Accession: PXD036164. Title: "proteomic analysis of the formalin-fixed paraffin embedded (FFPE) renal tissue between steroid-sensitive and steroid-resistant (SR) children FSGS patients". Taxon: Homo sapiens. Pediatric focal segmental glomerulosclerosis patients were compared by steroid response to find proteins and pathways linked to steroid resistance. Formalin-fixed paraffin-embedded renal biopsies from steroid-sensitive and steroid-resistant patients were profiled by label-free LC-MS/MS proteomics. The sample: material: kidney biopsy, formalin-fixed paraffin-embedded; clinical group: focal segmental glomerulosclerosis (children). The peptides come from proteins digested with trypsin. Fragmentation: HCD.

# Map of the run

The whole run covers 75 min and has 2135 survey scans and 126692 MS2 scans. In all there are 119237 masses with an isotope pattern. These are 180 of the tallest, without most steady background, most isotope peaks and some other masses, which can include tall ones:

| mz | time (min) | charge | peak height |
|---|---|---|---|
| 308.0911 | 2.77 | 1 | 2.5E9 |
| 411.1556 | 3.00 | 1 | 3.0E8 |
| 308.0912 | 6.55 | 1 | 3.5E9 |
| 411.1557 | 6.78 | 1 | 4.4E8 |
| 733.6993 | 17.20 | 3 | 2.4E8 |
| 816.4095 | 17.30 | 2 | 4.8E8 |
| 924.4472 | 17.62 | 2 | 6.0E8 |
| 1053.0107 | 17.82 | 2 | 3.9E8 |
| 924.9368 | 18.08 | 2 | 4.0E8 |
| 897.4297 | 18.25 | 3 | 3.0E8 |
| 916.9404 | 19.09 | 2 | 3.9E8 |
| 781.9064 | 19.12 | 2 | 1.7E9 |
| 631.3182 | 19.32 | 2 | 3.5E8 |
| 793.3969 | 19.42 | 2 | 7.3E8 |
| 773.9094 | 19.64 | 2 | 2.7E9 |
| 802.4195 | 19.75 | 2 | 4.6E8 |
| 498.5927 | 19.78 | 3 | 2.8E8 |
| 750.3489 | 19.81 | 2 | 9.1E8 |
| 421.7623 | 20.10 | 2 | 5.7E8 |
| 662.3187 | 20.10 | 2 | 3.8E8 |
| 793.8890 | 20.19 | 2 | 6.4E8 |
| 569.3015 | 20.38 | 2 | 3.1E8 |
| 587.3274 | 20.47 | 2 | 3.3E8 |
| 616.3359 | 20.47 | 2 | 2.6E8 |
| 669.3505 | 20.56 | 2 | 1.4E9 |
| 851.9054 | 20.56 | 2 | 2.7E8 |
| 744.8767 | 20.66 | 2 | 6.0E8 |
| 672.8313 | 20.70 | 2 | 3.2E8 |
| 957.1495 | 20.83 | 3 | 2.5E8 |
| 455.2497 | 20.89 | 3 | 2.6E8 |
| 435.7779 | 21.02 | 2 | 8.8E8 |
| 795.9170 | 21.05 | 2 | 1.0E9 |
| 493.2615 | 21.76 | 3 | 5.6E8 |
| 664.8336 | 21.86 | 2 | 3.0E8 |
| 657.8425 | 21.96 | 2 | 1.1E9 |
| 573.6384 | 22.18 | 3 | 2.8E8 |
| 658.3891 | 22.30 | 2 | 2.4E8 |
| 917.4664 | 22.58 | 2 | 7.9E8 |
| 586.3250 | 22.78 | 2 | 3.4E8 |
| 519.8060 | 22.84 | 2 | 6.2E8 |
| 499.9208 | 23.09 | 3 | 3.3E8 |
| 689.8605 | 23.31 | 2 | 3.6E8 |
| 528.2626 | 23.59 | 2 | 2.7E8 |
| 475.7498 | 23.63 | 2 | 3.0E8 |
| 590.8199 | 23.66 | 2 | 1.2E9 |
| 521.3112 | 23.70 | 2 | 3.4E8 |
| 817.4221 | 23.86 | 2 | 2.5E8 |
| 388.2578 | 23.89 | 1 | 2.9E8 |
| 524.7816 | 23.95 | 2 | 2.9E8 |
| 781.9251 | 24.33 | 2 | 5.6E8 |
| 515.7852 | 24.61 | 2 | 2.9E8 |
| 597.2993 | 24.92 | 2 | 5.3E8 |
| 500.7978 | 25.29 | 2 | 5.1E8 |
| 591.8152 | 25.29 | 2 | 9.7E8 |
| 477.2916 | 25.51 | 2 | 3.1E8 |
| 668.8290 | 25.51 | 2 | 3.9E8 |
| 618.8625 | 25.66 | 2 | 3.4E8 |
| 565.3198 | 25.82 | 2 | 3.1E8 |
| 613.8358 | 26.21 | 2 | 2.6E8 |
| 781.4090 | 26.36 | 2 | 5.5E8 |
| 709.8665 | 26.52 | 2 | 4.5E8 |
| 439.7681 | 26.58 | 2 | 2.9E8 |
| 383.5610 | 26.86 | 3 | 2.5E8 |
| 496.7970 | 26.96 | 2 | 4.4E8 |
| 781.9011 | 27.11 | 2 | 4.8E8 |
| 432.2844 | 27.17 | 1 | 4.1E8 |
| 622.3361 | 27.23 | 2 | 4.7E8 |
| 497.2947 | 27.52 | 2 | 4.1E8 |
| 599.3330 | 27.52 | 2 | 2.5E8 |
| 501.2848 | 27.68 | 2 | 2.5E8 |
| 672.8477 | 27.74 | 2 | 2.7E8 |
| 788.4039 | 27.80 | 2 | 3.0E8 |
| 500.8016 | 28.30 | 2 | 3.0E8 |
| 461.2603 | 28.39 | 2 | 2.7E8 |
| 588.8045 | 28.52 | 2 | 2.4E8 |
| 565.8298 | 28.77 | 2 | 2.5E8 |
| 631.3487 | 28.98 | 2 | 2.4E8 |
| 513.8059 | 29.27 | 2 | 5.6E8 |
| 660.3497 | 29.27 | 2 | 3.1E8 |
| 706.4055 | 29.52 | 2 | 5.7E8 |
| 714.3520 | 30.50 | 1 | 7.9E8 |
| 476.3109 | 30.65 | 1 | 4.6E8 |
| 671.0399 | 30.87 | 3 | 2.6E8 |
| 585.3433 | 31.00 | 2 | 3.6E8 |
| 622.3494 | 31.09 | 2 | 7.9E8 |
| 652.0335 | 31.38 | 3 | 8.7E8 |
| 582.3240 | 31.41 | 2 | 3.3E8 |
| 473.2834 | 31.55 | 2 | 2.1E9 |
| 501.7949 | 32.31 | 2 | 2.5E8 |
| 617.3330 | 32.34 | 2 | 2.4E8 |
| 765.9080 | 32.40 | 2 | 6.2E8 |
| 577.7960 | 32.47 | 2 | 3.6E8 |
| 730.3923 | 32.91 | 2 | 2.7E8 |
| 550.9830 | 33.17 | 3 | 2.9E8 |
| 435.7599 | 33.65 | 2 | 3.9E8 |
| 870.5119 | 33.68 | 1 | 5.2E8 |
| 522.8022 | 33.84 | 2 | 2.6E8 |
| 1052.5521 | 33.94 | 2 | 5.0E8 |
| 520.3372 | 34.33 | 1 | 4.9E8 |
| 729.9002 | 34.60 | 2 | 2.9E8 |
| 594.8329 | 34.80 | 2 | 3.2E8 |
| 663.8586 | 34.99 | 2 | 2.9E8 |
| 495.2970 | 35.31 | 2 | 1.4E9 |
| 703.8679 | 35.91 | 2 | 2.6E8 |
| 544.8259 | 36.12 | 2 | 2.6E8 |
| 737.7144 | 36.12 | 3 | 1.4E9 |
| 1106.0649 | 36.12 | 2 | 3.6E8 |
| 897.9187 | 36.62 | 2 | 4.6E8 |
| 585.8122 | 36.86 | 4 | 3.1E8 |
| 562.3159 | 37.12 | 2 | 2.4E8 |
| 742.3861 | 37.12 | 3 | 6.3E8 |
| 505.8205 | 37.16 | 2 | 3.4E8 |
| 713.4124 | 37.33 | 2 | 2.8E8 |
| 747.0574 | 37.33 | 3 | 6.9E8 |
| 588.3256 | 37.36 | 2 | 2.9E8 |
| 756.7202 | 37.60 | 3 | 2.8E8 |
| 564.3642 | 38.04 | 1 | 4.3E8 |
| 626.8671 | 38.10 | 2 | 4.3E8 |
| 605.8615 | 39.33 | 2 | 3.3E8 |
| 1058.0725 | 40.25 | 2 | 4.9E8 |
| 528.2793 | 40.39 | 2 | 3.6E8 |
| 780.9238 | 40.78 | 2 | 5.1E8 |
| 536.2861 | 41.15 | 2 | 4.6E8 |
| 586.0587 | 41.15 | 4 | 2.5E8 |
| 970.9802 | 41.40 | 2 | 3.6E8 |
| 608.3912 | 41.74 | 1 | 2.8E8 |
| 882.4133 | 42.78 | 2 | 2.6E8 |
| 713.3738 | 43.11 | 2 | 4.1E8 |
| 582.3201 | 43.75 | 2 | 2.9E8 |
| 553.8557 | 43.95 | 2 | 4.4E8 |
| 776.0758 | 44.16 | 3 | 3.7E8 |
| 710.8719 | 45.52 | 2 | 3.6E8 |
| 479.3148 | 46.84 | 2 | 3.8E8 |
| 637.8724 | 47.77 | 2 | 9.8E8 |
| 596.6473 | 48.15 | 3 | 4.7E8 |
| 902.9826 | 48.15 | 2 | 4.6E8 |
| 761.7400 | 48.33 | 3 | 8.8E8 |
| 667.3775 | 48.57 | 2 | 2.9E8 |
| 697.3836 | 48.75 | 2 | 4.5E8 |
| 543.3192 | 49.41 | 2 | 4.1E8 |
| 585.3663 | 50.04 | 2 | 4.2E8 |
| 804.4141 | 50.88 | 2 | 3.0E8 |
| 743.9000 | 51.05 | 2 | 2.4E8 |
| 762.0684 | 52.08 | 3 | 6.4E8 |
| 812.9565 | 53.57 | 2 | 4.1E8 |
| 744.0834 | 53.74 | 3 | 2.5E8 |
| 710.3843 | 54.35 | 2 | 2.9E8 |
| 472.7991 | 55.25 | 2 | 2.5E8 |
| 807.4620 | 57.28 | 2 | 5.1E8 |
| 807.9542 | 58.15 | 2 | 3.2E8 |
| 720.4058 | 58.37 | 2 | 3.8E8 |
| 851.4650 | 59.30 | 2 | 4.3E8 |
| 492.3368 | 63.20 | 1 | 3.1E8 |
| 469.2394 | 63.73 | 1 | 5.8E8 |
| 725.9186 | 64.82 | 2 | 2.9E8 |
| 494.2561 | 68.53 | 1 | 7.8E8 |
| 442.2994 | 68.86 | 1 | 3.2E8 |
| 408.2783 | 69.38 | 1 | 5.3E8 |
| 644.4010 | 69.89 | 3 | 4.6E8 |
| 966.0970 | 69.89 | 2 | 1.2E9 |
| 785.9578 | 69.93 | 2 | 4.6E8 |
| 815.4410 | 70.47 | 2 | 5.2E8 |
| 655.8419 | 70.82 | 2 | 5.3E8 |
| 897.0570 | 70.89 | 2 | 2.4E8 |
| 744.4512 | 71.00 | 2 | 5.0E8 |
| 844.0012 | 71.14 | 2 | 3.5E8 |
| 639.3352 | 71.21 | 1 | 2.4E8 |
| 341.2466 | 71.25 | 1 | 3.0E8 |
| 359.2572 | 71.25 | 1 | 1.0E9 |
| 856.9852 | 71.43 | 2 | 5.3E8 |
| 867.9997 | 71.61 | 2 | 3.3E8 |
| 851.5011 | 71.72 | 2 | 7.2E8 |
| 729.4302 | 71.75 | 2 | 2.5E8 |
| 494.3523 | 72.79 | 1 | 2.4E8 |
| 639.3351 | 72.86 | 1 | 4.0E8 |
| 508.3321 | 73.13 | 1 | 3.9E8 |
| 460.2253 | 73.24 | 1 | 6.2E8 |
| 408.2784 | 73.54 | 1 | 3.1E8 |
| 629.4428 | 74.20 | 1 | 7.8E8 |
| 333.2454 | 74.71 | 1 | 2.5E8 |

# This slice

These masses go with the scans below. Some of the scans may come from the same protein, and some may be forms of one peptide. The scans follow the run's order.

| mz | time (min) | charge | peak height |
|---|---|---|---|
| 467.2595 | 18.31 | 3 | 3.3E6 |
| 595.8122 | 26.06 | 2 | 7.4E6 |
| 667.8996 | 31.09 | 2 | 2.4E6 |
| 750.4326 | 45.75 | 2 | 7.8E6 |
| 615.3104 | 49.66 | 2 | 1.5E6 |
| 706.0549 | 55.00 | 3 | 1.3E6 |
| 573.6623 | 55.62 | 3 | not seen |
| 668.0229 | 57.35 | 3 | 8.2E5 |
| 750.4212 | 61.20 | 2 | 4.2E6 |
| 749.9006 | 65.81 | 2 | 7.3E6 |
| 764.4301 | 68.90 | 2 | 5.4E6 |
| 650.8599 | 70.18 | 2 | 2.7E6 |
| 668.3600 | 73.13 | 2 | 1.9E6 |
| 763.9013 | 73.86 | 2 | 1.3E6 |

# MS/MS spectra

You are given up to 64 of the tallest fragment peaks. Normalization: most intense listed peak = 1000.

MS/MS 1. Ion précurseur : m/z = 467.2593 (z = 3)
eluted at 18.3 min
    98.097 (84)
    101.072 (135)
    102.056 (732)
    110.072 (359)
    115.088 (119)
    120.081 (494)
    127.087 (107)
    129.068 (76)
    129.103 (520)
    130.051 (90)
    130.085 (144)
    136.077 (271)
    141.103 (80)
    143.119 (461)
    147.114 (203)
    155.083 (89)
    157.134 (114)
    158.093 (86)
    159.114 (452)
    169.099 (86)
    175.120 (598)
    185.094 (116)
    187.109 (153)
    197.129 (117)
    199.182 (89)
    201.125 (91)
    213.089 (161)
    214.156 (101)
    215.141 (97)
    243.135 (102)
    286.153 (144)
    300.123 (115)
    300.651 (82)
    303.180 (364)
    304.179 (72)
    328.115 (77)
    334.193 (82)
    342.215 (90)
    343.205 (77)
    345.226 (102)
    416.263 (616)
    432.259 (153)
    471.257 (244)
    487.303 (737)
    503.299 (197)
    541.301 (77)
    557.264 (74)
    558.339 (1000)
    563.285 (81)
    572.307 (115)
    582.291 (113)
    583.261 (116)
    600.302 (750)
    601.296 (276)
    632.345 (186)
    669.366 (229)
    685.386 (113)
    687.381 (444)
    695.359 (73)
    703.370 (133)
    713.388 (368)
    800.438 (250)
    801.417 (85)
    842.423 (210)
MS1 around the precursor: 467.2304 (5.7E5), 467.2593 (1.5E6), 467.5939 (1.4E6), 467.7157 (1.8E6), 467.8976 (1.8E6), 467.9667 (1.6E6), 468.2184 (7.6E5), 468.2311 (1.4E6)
Interpretation: AK[+14.0157]QEELEAALQR [highly likely]
Source protein: Keratin, type II cytoskeletal 7 (KRT7, P08729) (or a close relative)
Matched peaks:
175.12 → y1
303.18 → y2
416.26 → y3
487.30 → y4
558.34 → y5
687.38 → y6
214.16 → b2
342.22 → b3
471.26 → b4
600.30 → b5
300.65 → b5++
713.39 → b6
842.42 → b7
158.09 → y1-NH3
286.15 → y2-NH3
669.37 → y6-H2O
197.13 → b2-NH3
582.29 → b5-H2O
572.31 → a5
685.39 → a6
215.14 → internal EL-CO
243.14 → internal EL
101.07 → imm(Q)
102.06 → imm(E)

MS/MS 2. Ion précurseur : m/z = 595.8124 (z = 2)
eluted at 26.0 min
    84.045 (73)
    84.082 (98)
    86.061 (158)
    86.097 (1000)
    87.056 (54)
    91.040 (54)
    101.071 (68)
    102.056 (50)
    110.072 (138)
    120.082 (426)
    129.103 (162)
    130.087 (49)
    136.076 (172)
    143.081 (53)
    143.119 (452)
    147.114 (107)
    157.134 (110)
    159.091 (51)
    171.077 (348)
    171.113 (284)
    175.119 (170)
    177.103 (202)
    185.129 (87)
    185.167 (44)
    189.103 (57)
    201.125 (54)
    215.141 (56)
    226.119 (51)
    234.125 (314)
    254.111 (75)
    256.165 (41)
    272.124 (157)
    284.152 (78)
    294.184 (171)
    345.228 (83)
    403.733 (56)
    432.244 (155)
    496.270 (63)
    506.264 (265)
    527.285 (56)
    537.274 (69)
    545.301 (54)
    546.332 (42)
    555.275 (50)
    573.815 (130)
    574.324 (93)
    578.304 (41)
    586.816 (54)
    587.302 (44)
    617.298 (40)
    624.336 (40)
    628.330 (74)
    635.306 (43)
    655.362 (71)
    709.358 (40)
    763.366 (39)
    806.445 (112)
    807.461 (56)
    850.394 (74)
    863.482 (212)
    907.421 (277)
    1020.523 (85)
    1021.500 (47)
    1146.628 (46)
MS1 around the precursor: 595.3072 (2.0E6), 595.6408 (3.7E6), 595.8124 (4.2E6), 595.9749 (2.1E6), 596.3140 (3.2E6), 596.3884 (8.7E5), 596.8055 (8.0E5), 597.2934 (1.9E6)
Interpretation: GILGSQEPDFK [almost certain]
Source protein: Amino acid transporter heavy chain SLC3A1 (SLC3A1, Q07837)
Matched peaks:
147.11 → y1
294.18 → y2
506.26 → y4
635.31 → y5
763.37 → y6
850.39 → y7
907.42 → y8
171.11 → b2
129.10 → y1-H2O
130.09 → y1-NH3
617.30 → y5-H2O
143.12 → a2
587.30 → prec-NH3++
84.05 → imm(E-H2O)
84.08 → imm(K-NH3)
86.10 → imm(L/I)
101.07 → imm(Q)
102.06 → imm(E)
120.08 → imm(F)

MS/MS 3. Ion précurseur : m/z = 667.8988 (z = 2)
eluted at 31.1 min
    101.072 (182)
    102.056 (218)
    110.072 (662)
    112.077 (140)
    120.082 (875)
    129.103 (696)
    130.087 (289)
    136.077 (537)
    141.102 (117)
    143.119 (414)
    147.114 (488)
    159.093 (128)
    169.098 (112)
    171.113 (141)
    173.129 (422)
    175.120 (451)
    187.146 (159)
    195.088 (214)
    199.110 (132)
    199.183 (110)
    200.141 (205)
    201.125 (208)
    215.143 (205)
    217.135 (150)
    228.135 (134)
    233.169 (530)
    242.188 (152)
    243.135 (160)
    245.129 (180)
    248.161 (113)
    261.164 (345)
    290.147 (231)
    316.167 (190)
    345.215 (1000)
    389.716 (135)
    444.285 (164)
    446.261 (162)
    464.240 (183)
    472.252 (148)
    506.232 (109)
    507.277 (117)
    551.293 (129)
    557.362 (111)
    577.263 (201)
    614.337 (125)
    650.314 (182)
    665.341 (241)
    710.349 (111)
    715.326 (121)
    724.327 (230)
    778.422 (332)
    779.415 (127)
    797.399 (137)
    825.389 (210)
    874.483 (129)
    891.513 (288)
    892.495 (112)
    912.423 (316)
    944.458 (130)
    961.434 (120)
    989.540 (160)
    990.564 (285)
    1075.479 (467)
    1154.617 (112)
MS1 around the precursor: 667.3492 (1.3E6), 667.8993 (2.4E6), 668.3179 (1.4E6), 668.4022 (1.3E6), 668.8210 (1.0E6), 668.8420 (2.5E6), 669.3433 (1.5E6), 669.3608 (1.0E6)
Interpretation: HGGSIVNIIVPTK [almost certain]
Source protein: Peroxisomal trans-2-enoyl-CoA reductase (PECR, Q9BY49)
Matched peaks:
147.11 → y1
248.16 → y2
345.22 → y3
444.29 → y4
557.36 → y5
195.09 → b2
551.29 → b6
665.34 → b7
778.42 → b8
389.72 → b8++
891.51 → b9
446.26 → b9++
990.56 → b10
129.10 → y1-H2O
130.09 → y1-NH3
874.48 → b9-NH3
110.07 → imm(H)

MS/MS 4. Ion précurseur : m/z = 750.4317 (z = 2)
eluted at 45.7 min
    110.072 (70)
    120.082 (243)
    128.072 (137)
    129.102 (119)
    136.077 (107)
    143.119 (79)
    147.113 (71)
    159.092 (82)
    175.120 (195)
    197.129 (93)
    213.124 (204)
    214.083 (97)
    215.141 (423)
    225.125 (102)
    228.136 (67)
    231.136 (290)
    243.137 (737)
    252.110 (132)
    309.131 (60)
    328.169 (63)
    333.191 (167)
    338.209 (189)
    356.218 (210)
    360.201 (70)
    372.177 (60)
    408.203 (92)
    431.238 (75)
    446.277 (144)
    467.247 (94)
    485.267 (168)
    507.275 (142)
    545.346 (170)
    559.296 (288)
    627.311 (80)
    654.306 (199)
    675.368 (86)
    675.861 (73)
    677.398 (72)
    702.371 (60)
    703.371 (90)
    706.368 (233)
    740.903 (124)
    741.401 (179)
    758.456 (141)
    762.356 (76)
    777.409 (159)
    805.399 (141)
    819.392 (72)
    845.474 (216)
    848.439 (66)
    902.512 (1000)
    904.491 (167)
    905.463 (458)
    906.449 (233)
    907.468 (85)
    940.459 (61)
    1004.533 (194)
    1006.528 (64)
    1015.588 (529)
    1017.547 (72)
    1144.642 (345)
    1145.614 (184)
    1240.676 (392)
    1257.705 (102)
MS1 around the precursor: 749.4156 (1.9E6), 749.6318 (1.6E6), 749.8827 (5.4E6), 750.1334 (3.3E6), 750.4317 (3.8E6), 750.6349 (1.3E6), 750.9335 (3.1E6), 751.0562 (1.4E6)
Interpretation: ELLELGSNVVIASR [almost certain]
Source protein: Peroxisomal trans-2-enoyl-CoA reductase (PECR, Q9BY49)
Matched peaks:
175.12 → y1
333.19 → y3
446.28 → y4
545.35 → y5
758.46 → y7
845.47 → y8
902.51 → y9
1015.59 → y10
1144.64 → y11
1257.71 → y12
243.14 → b2
356.22 → b3
485.27 → b4
1240.68 → y12-NH3
677.40 → y13-NH3++
225.13 → b2-H2O
338.21 → b3-H2O
467.25 → b4-H2O
215.14 → a2
Likely co-fragmented peptide: NHGVVM[+15.9949]PDANKENTLNQLVGAAFGAAGQR [z=4] - b2 252.11, b3 309.13, y3 360.20, b4 408.20, y4 431.24, y6 559.30, b6 654.31, y7 706.37, y8 777.41, y9 848.44, y10 905.46, y11 1004.53

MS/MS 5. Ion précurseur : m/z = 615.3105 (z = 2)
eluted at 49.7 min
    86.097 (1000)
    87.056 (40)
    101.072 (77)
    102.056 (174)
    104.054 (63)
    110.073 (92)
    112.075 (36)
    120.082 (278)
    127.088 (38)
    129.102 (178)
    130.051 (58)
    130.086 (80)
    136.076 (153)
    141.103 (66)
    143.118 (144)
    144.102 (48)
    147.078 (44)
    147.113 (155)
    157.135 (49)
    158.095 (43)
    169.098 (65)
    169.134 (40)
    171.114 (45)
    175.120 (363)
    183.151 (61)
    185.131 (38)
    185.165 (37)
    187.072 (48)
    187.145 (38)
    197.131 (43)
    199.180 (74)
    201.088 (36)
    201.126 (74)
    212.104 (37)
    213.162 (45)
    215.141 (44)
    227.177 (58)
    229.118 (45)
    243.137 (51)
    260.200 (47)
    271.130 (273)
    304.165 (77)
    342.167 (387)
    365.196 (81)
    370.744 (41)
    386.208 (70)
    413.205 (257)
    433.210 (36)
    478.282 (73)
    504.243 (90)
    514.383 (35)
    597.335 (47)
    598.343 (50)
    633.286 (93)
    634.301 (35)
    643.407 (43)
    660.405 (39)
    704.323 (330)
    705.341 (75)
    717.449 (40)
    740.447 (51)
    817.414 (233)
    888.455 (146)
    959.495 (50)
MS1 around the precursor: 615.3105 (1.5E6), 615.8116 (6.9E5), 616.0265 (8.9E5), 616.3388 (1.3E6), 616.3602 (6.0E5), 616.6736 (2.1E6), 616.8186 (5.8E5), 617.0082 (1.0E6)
Interpretation: [+27.9949]-LEAAIAEAEER [highly likely]
Source protein: Keratin, type II cytoskeletal 7 (KRT7, P08729) (or a close relative)
Matched peaks:
175.12 → y1
304.17 → y2
433.21 → y3
504.24 → y4
633.29 → y5
704.32 → y6
817.41 → y7
888.46 → y8
959.50 → y9
271.13 → b2
342.17 → b3
413.21 → b4
597.34 → b6
158.10 → y1-NH3
243.14 → a2
157.14 → internal AI-CO
185.13 → internal AI
201.09 → internal EA
86.10 → imm(L/I)
102.06 → imm(E)

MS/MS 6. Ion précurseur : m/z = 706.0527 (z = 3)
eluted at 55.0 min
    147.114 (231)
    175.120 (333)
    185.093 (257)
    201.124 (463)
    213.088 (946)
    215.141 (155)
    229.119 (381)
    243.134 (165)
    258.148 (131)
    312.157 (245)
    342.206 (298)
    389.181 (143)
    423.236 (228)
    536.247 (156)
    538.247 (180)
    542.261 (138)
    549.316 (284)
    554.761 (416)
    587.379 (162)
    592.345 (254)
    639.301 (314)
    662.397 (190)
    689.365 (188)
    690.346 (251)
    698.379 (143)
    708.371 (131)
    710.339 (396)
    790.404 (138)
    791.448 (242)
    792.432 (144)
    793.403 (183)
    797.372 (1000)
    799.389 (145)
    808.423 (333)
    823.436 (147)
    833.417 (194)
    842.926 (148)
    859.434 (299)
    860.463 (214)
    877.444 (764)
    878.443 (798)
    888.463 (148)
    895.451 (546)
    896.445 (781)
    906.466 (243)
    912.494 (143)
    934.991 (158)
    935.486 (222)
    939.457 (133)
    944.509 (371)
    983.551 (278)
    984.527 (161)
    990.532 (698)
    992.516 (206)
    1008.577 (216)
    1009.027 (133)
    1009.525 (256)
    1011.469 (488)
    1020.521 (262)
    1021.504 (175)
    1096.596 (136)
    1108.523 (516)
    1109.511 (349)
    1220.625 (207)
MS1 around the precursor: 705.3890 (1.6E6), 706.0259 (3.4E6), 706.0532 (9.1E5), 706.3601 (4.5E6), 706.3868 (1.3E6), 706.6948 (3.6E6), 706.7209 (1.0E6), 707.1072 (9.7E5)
Interpretation: no reliable match

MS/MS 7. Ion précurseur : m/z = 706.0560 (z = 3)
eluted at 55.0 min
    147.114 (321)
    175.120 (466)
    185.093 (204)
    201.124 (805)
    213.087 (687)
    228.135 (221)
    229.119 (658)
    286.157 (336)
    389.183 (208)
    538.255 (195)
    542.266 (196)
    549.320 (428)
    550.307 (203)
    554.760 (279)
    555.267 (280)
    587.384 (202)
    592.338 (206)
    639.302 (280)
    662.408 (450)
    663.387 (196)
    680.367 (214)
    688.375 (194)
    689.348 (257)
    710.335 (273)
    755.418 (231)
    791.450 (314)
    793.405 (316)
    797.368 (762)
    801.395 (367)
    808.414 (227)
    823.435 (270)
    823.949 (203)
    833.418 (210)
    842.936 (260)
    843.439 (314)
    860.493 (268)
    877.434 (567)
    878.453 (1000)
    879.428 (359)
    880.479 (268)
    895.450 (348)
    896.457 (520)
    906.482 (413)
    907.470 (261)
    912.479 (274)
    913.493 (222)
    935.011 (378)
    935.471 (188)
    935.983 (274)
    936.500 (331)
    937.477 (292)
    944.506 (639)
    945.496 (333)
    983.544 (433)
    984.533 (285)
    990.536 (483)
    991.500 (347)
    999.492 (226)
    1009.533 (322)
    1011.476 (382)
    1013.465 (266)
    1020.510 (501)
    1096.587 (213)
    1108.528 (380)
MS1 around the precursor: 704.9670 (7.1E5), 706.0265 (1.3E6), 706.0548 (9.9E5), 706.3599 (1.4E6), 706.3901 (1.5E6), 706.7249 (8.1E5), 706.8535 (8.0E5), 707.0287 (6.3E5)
Interpretation: unknown

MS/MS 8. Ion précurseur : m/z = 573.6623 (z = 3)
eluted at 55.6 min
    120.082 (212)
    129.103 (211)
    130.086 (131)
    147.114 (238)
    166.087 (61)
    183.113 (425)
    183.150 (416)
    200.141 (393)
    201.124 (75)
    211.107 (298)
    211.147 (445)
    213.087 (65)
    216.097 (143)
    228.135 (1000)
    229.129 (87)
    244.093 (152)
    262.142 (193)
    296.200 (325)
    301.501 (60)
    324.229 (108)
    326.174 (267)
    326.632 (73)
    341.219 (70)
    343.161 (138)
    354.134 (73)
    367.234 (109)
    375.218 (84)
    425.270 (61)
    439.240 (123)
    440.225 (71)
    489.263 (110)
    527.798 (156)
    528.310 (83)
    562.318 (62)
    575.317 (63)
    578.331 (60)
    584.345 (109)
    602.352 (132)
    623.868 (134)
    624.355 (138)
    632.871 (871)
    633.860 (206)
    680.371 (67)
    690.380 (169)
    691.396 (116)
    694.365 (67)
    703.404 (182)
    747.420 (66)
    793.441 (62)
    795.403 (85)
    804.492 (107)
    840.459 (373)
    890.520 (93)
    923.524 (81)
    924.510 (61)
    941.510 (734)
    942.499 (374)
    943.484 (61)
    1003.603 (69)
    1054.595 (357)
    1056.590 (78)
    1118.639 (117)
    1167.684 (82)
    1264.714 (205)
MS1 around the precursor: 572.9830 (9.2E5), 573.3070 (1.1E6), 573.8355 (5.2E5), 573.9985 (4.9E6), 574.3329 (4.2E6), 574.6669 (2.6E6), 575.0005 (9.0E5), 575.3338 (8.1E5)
Interpretation: unidentified

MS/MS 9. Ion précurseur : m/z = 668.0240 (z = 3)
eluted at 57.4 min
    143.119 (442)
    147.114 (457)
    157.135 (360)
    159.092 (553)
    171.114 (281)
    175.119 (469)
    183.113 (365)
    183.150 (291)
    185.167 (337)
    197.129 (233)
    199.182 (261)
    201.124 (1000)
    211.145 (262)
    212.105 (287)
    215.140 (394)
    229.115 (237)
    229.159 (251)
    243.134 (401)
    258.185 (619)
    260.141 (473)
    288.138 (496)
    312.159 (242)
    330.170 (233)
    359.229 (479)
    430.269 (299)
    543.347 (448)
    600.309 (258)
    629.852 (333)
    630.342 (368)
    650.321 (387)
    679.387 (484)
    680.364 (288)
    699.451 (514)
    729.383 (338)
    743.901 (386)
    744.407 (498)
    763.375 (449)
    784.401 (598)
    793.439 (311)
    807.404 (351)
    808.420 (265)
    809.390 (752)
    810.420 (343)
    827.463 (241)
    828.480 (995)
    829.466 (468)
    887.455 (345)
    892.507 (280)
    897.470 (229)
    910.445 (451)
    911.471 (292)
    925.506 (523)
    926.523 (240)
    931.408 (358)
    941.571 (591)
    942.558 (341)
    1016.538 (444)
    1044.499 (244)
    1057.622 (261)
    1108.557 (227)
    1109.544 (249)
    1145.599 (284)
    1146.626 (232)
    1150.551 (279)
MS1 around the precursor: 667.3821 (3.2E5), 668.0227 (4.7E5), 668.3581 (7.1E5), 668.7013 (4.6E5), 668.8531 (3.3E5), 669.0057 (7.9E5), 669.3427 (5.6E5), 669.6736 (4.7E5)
Interpretation: EVTWEVLEGEVEK[+14.0157]EALK [less likely]; EVTWEVLEGE[+14.0157]VEKEALK [less likely]; EVTWEVLEGEVE[+14.0157]KEALK [less likely]; EVTWEVLE[+14.0157]GEVEKEALK [less likely]
Localization is not certain.
Source protein: Lupus La protein (SSB, P05455), if the peptide is right
Matched peaks, assuming the first:
147.11 → y1
1145.60 → y10
629.85 → y11++
679.39 → y12++
743.90 → y13++
887.46 → y15++
229.12 → b2
330.17 → b3
312.16 → b3-H2O
763.38 → b13-NH3++
201.12 → a2
159.09 → imm(W)
744.41 → y13++ iso1

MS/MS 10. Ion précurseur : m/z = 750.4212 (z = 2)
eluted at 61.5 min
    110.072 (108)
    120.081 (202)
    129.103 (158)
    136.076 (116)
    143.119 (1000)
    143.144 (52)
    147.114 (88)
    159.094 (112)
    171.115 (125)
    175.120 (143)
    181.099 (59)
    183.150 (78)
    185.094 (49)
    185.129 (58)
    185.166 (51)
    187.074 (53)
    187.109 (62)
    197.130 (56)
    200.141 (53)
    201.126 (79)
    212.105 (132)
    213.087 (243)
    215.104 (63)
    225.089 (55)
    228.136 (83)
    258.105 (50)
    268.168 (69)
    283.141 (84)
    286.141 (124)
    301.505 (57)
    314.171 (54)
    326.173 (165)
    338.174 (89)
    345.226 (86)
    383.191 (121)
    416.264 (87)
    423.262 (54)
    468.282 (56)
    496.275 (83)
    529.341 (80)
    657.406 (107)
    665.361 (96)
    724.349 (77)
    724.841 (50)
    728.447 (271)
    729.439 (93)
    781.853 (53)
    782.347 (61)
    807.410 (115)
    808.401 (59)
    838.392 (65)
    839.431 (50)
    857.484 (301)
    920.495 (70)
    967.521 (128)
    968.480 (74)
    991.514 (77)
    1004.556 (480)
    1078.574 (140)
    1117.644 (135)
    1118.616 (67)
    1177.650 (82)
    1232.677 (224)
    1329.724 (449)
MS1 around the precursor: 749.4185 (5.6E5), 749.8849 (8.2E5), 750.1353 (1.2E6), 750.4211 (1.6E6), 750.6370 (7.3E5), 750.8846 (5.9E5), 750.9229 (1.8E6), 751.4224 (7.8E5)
Interpretation: [+57.0215]-LPDIFEAQIAGLR [highly likely]
Source protein: Keratin, type II cytoskeletal 7 (KRT7, P08729) (or a close relative)
Matched peaks:
175.12 → y1
345.23 → y3
416.26 → y4
529.34 → y5
657.41 → y6
728.45 → y7
857.48 → y8
1004.56 → y9
1117.64 → y10
1232.68 → y11
1329.72 → y12
665.36 → y12++
171.12 → b1
268.17 → b2
383.19 → b3
496.28 → b4
143.12 → a1
468.28 → a4
185.09 → internal PD-CO
185.13 → internal IA
213.09 → internal PD
326.17 → internal PDI
120.08 → imm(F)

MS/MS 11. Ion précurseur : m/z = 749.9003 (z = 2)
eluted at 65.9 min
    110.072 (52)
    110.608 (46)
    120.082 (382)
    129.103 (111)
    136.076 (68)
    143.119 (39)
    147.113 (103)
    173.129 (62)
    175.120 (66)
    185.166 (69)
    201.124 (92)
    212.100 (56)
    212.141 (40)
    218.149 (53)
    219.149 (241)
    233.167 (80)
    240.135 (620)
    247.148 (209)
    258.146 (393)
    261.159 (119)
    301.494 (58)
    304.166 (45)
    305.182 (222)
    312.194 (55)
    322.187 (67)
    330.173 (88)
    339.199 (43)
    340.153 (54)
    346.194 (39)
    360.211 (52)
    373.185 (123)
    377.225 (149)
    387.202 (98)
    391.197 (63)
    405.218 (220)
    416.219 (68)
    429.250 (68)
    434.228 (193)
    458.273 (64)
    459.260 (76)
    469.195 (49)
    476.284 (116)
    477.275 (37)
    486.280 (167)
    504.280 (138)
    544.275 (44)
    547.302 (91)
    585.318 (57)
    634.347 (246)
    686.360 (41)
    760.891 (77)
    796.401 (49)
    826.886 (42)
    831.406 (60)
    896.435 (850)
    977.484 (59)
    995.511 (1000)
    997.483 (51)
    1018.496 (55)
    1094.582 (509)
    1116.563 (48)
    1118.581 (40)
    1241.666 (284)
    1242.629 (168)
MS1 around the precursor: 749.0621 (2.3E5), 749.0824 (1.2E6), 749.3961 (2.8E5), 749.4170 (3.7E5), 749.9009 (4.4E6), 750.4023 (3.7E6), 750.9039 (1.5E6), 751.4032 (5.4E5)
Interpretation: GSIFVVFDSIESAK [almost certain]
Source protein: Lupus La protein (SSB, P05455)
Matched peaks:
147.11 → y1
218.15 → y2
305.18 → y3
434.23 → y4
547.30 → y5
634.35 → y6
896.44 → y8
995.51 → y9
1094.58 → y10
1241.67 → y11
258.15 → b3
405.22 → b4
504.28 → b5
129.10 → y1-H2O
201.12 → y2-NH3
416.22 → y4-H2O
977.48 → y9-H2O
240.14 → b3-H2O
387.20 → b4-H2O
486.28 → b5-H2O
219.15 → internal FV-CO
233.17 → internal IF-CO
247.15 → internal FV
261.16 → internal IF
120.08 → imm(F)

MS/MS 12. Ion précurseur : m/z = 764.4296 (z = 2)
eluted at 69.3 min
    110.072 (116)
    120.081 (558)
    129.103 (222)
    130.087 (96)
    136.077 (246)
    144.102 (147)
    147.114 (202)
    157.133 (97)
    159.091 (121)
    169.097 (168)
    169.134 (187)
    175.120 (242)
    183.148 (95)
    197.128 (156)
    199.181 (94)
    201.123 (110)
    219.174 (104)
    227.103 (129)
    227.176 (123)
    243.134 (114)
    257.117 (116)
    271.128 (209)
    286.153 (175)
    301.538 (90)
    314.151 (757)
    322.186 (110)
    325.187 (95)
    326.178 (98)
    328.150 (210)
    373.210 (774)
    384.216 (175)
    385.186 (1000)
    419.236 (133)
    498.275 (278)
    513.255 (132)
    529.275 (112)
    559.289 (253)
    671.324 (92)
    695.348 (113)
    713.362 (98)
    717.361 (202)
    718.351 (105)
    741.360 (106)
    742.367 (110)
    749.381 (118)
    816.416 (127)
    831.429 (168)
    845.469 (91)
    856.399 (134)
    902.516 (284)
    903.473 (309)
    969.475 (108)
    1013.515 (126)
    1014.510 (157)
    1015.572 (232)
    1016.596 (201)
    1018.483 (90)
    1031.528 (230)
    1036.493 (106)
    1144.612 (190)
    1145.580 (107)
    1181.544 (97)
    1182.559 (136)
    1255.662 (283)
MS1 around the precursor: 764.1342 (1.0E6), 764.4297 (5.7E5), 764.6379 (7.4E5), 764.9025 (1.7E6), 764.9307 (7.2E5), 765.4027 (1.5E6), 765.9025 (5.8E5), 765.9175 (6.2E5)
Interpretation: [+27.9949]-ELLELGSNVVIASR [about even]
Source protein: Peroxisomal trans-2-enoyl-CoA reductase (PECR, Q9BY49), if the peptide is right
Matched peaks:
175.12 → y1
845.47 → y8
902.52 → y9
1015.57 → y10
1144.61 → y11
271.13 → b2
384.22 → b3
513.26 → b4
243.13 → a2

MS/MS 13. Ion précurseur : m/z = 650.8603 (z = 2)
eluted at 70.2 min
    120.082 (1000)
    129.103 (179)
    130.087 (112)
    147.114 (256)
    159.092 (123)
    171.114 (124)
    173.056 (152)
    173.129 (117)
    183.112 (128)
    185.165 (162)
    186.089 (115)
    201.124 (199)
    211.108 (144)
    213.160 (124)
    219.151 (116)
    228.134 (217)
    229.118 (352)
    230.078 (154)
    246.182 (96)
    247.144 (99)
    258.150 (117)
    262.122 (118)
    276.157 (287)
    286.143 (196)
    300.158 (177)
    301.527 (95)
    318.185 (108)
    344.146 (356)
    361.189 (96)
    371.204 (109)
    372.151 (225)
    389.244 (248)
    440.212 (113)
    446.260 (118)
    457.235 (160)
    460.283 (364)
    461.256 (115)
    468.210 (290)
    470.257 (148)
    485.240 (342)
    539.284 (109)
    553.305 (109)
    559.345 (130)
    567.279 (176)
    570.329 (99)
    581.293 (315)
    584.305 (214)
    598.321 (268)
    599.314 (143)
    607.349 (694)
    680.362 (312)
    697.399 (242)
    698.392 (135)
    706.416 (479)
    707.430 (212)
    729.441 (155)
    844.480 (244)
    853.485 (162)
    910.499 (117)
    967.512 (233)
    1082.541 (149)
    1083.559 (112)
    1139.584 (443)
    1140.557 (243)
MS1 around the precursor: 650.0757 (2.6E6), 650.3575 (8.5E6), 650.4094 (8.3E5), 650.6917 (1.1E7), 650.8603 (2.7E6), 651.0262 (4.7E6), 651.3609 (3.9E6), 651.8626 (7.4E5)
Interpretation: [+27.9949]-SLDLDGIIAEVK [highly likely]
Source protein: Keratin, type II cytoskeletal 7 (KRT7, P08729) (or a close relative)
Matched peaks:
147.11 → y1
246.18 → y2
446.26 → y4
559.35 → y5
729.44 → y7
844.48 → y8
229.12 → b2
344.15 → b3
457.24 → b4
129.10 → y1-H2O
130.09 → y1-NH3
211.11 → b2-H2O
201.12 → a2

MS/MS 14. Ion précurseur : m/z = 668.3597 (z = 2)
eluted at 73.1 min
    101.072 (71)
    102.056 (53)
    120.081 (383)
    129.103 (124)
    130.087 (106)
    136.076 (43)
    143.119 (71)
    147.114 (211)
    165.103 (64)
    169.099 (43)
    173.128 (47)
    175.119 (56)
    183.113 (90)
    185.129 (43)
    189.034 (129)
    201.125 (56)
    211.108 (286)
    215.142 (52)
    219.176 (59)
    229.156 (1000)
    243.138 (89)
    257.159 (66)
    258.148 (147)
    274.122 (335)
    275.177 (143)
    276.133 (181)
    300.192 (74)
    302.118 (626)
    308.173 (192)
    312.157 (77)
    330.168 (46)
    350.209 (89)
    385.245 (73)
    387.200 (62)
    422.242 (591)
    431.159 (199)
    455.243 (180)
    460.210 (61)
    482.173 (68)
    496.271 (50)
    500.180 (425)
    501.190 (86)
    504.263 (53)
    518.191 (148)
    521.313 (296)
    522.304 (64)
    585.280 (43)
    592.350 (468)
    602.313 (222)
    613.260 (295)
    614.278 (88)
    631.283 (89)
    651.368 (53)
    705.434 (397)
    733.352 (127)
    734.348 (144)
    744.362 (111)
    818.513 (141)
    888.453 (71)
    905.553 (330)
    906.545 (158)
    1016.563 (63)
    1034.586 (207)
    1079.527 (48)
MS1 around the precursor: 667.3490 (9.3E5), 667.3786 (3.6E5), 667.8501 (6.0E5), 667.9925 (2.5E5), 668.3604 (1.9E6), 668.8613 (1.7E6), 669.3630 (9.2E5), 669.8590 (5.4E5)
Interpretation: [+27.9949]-C[+57.0215]IESLIAVFQK [highly likely]
Source protein: Protein S100-A11 (S100A11, P31949)
Matched peaks:
147.11 → y1
275.18 → y2
422.24 → y3
521.31 → y4
592.35 → y5
705.43 → y6
818.51 → y7
905.55 → y8
1034.59 → y9
189.03 → b1
302.12 → b2
431.16 → b3
518.19 → b4
631.28 → b5
744.36 → b6
129.10 → y1-H2O
130.09 → y1-NH3
258.15 → y2-NH3
500.18 → b4-H2O
613.26 → b5-H2O
274.12 → a2
173.13 → internal SL-CO
183.11 → internal SL-H2O
185.13 → internal IA
201.13 → internal SL
312.16 → internal IES-H2O
330.17 → internal IES
385.25 → internal SLIA
101.07 → imm(Q)
102.06 → imm(E)
120.08 → imm(F)

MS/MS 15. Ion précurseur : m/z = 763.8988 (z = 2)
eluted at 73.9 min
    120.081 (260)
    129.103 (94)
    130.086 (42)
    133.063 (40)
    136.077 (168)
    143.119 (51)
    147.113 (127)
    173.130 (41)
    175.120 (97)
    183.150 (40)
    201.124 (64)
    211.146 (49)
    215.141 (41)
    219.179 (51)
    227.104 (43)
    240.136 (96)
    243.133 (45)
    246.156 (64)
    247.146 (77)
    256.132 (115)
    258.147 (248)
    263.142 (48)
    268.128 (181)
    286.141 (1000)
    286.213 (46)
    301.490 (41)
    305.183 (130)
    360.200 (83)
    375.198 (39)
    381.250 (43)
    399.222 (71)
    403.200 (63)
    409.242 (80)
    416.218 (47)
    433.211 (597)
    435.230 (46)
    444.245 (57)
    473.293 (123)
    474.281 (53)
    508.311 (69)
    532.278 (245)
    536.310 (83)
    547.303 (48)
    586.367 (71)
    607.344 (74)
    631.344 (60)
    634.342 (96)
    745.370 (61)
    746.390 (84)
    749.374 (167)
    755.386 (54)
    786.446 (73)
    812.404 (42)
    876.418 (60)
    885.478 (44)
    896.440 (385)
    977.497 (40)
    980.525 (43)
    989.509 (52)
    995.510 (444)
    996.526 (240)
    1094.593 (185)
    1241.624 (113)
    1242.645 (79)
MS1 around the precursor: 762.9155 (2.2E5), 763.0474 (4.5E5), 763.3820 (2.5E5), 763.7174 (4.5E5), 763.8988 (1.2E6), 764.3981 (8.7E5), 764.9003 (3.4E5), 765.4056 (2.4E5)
Against scan 11, the neutral mass is about 28.00 Da heavier. The peaks in common include that scan's y1, y3, y5, y6, y8 and y9. Shifted by that mass: scan 11's b3 to 286.14, b4 to 433.21, b5 to 532.28.
Interpretation: [+27.9949]-GSIFVVFDSIESAK [highly likely]
Source protein: Lupus La protein (SSB, P05455)
Matched peaks:
147.11 → y1
305.18 → y3
547.30 → y5
634.34 → y6
749.37 → y7
896.44 → y8
995.51 → y9
286.14 → b3
433.21 → b4
532.28 → b5
631.34 → b6
129.10 → y1-H2O
130.09 → y1-NH3
201.12 → y2-NH3
416.22 → y4-H2O
977.50 → y9-H2O
268.13 → b3-H2O
258.15 → a3
755.39 → prec-NH3++
215.14 → internal IE-CO
243.13 → internal IE
247.15 → internal FV
120.08 → imm(F)

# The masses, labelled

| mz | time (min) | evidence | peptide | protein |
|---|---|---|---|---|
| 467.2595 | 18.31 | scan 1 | AK[+14.0157]QEELEAALQR | KRT7 (or a close relative) |
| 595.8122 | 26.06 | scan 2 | GILGSQEPDFK | SLC3A1 |
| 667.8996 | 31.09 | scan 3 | HGGSIVNIIVPTK | PECR |
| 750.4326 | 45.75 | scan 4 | ELLELGSNVVIASR | PECR |
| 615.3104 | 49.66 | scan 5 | [+27.9949]-LEAAIAEAEER | KRT7 (or a close relative) |
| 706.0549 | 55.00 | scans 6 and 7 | not assigned | - |
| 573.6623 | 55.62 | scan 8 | not assigned | - |
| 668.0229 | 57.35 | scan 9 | EVTWEVLEGEVEK[+14.0157]EALK (only a guess) | SSB, if the peptide is right |
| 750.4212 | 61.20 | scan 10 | [+57.0215]-LPDIFEAQIAGLR | KRT7 (or a close relative) |
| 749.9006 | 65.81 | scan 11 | GSIFVVFDSIESAK | SSB |
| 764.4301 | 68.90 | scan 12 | [+27.9949]-ELLELGSNVVIASR (only a guess) | PECR, if the peptide is right |
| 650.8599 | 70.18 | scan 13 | [+27.9949]-SLDLDGIIAEVK | KRT7 (or a close relative) |
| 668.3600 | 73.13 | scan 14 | [+27.9949]-C[+57.0215]IESLIAVFQK | S100A11 |
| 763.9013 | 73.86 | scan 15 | [+27.9949]-GSIFVVFDSIESAK | SSB |

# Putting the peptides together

- Scans 1, 5, 10 and 13: 4 peptides of Keratin, type II cytoskeletal 7 (KRT7, P08729). These scans cover residues 137-149, 254-265, 332-342 and 352-363 of its 469 residues.
- Scans 3 and 4: 2 peptides of Peroxisomal trans-2-enoyl-CoA reductase (PECR, Q9BY49). These scans cover residues 37-50 and 150-162 of its 303 residues. Scan 12 may belong here too.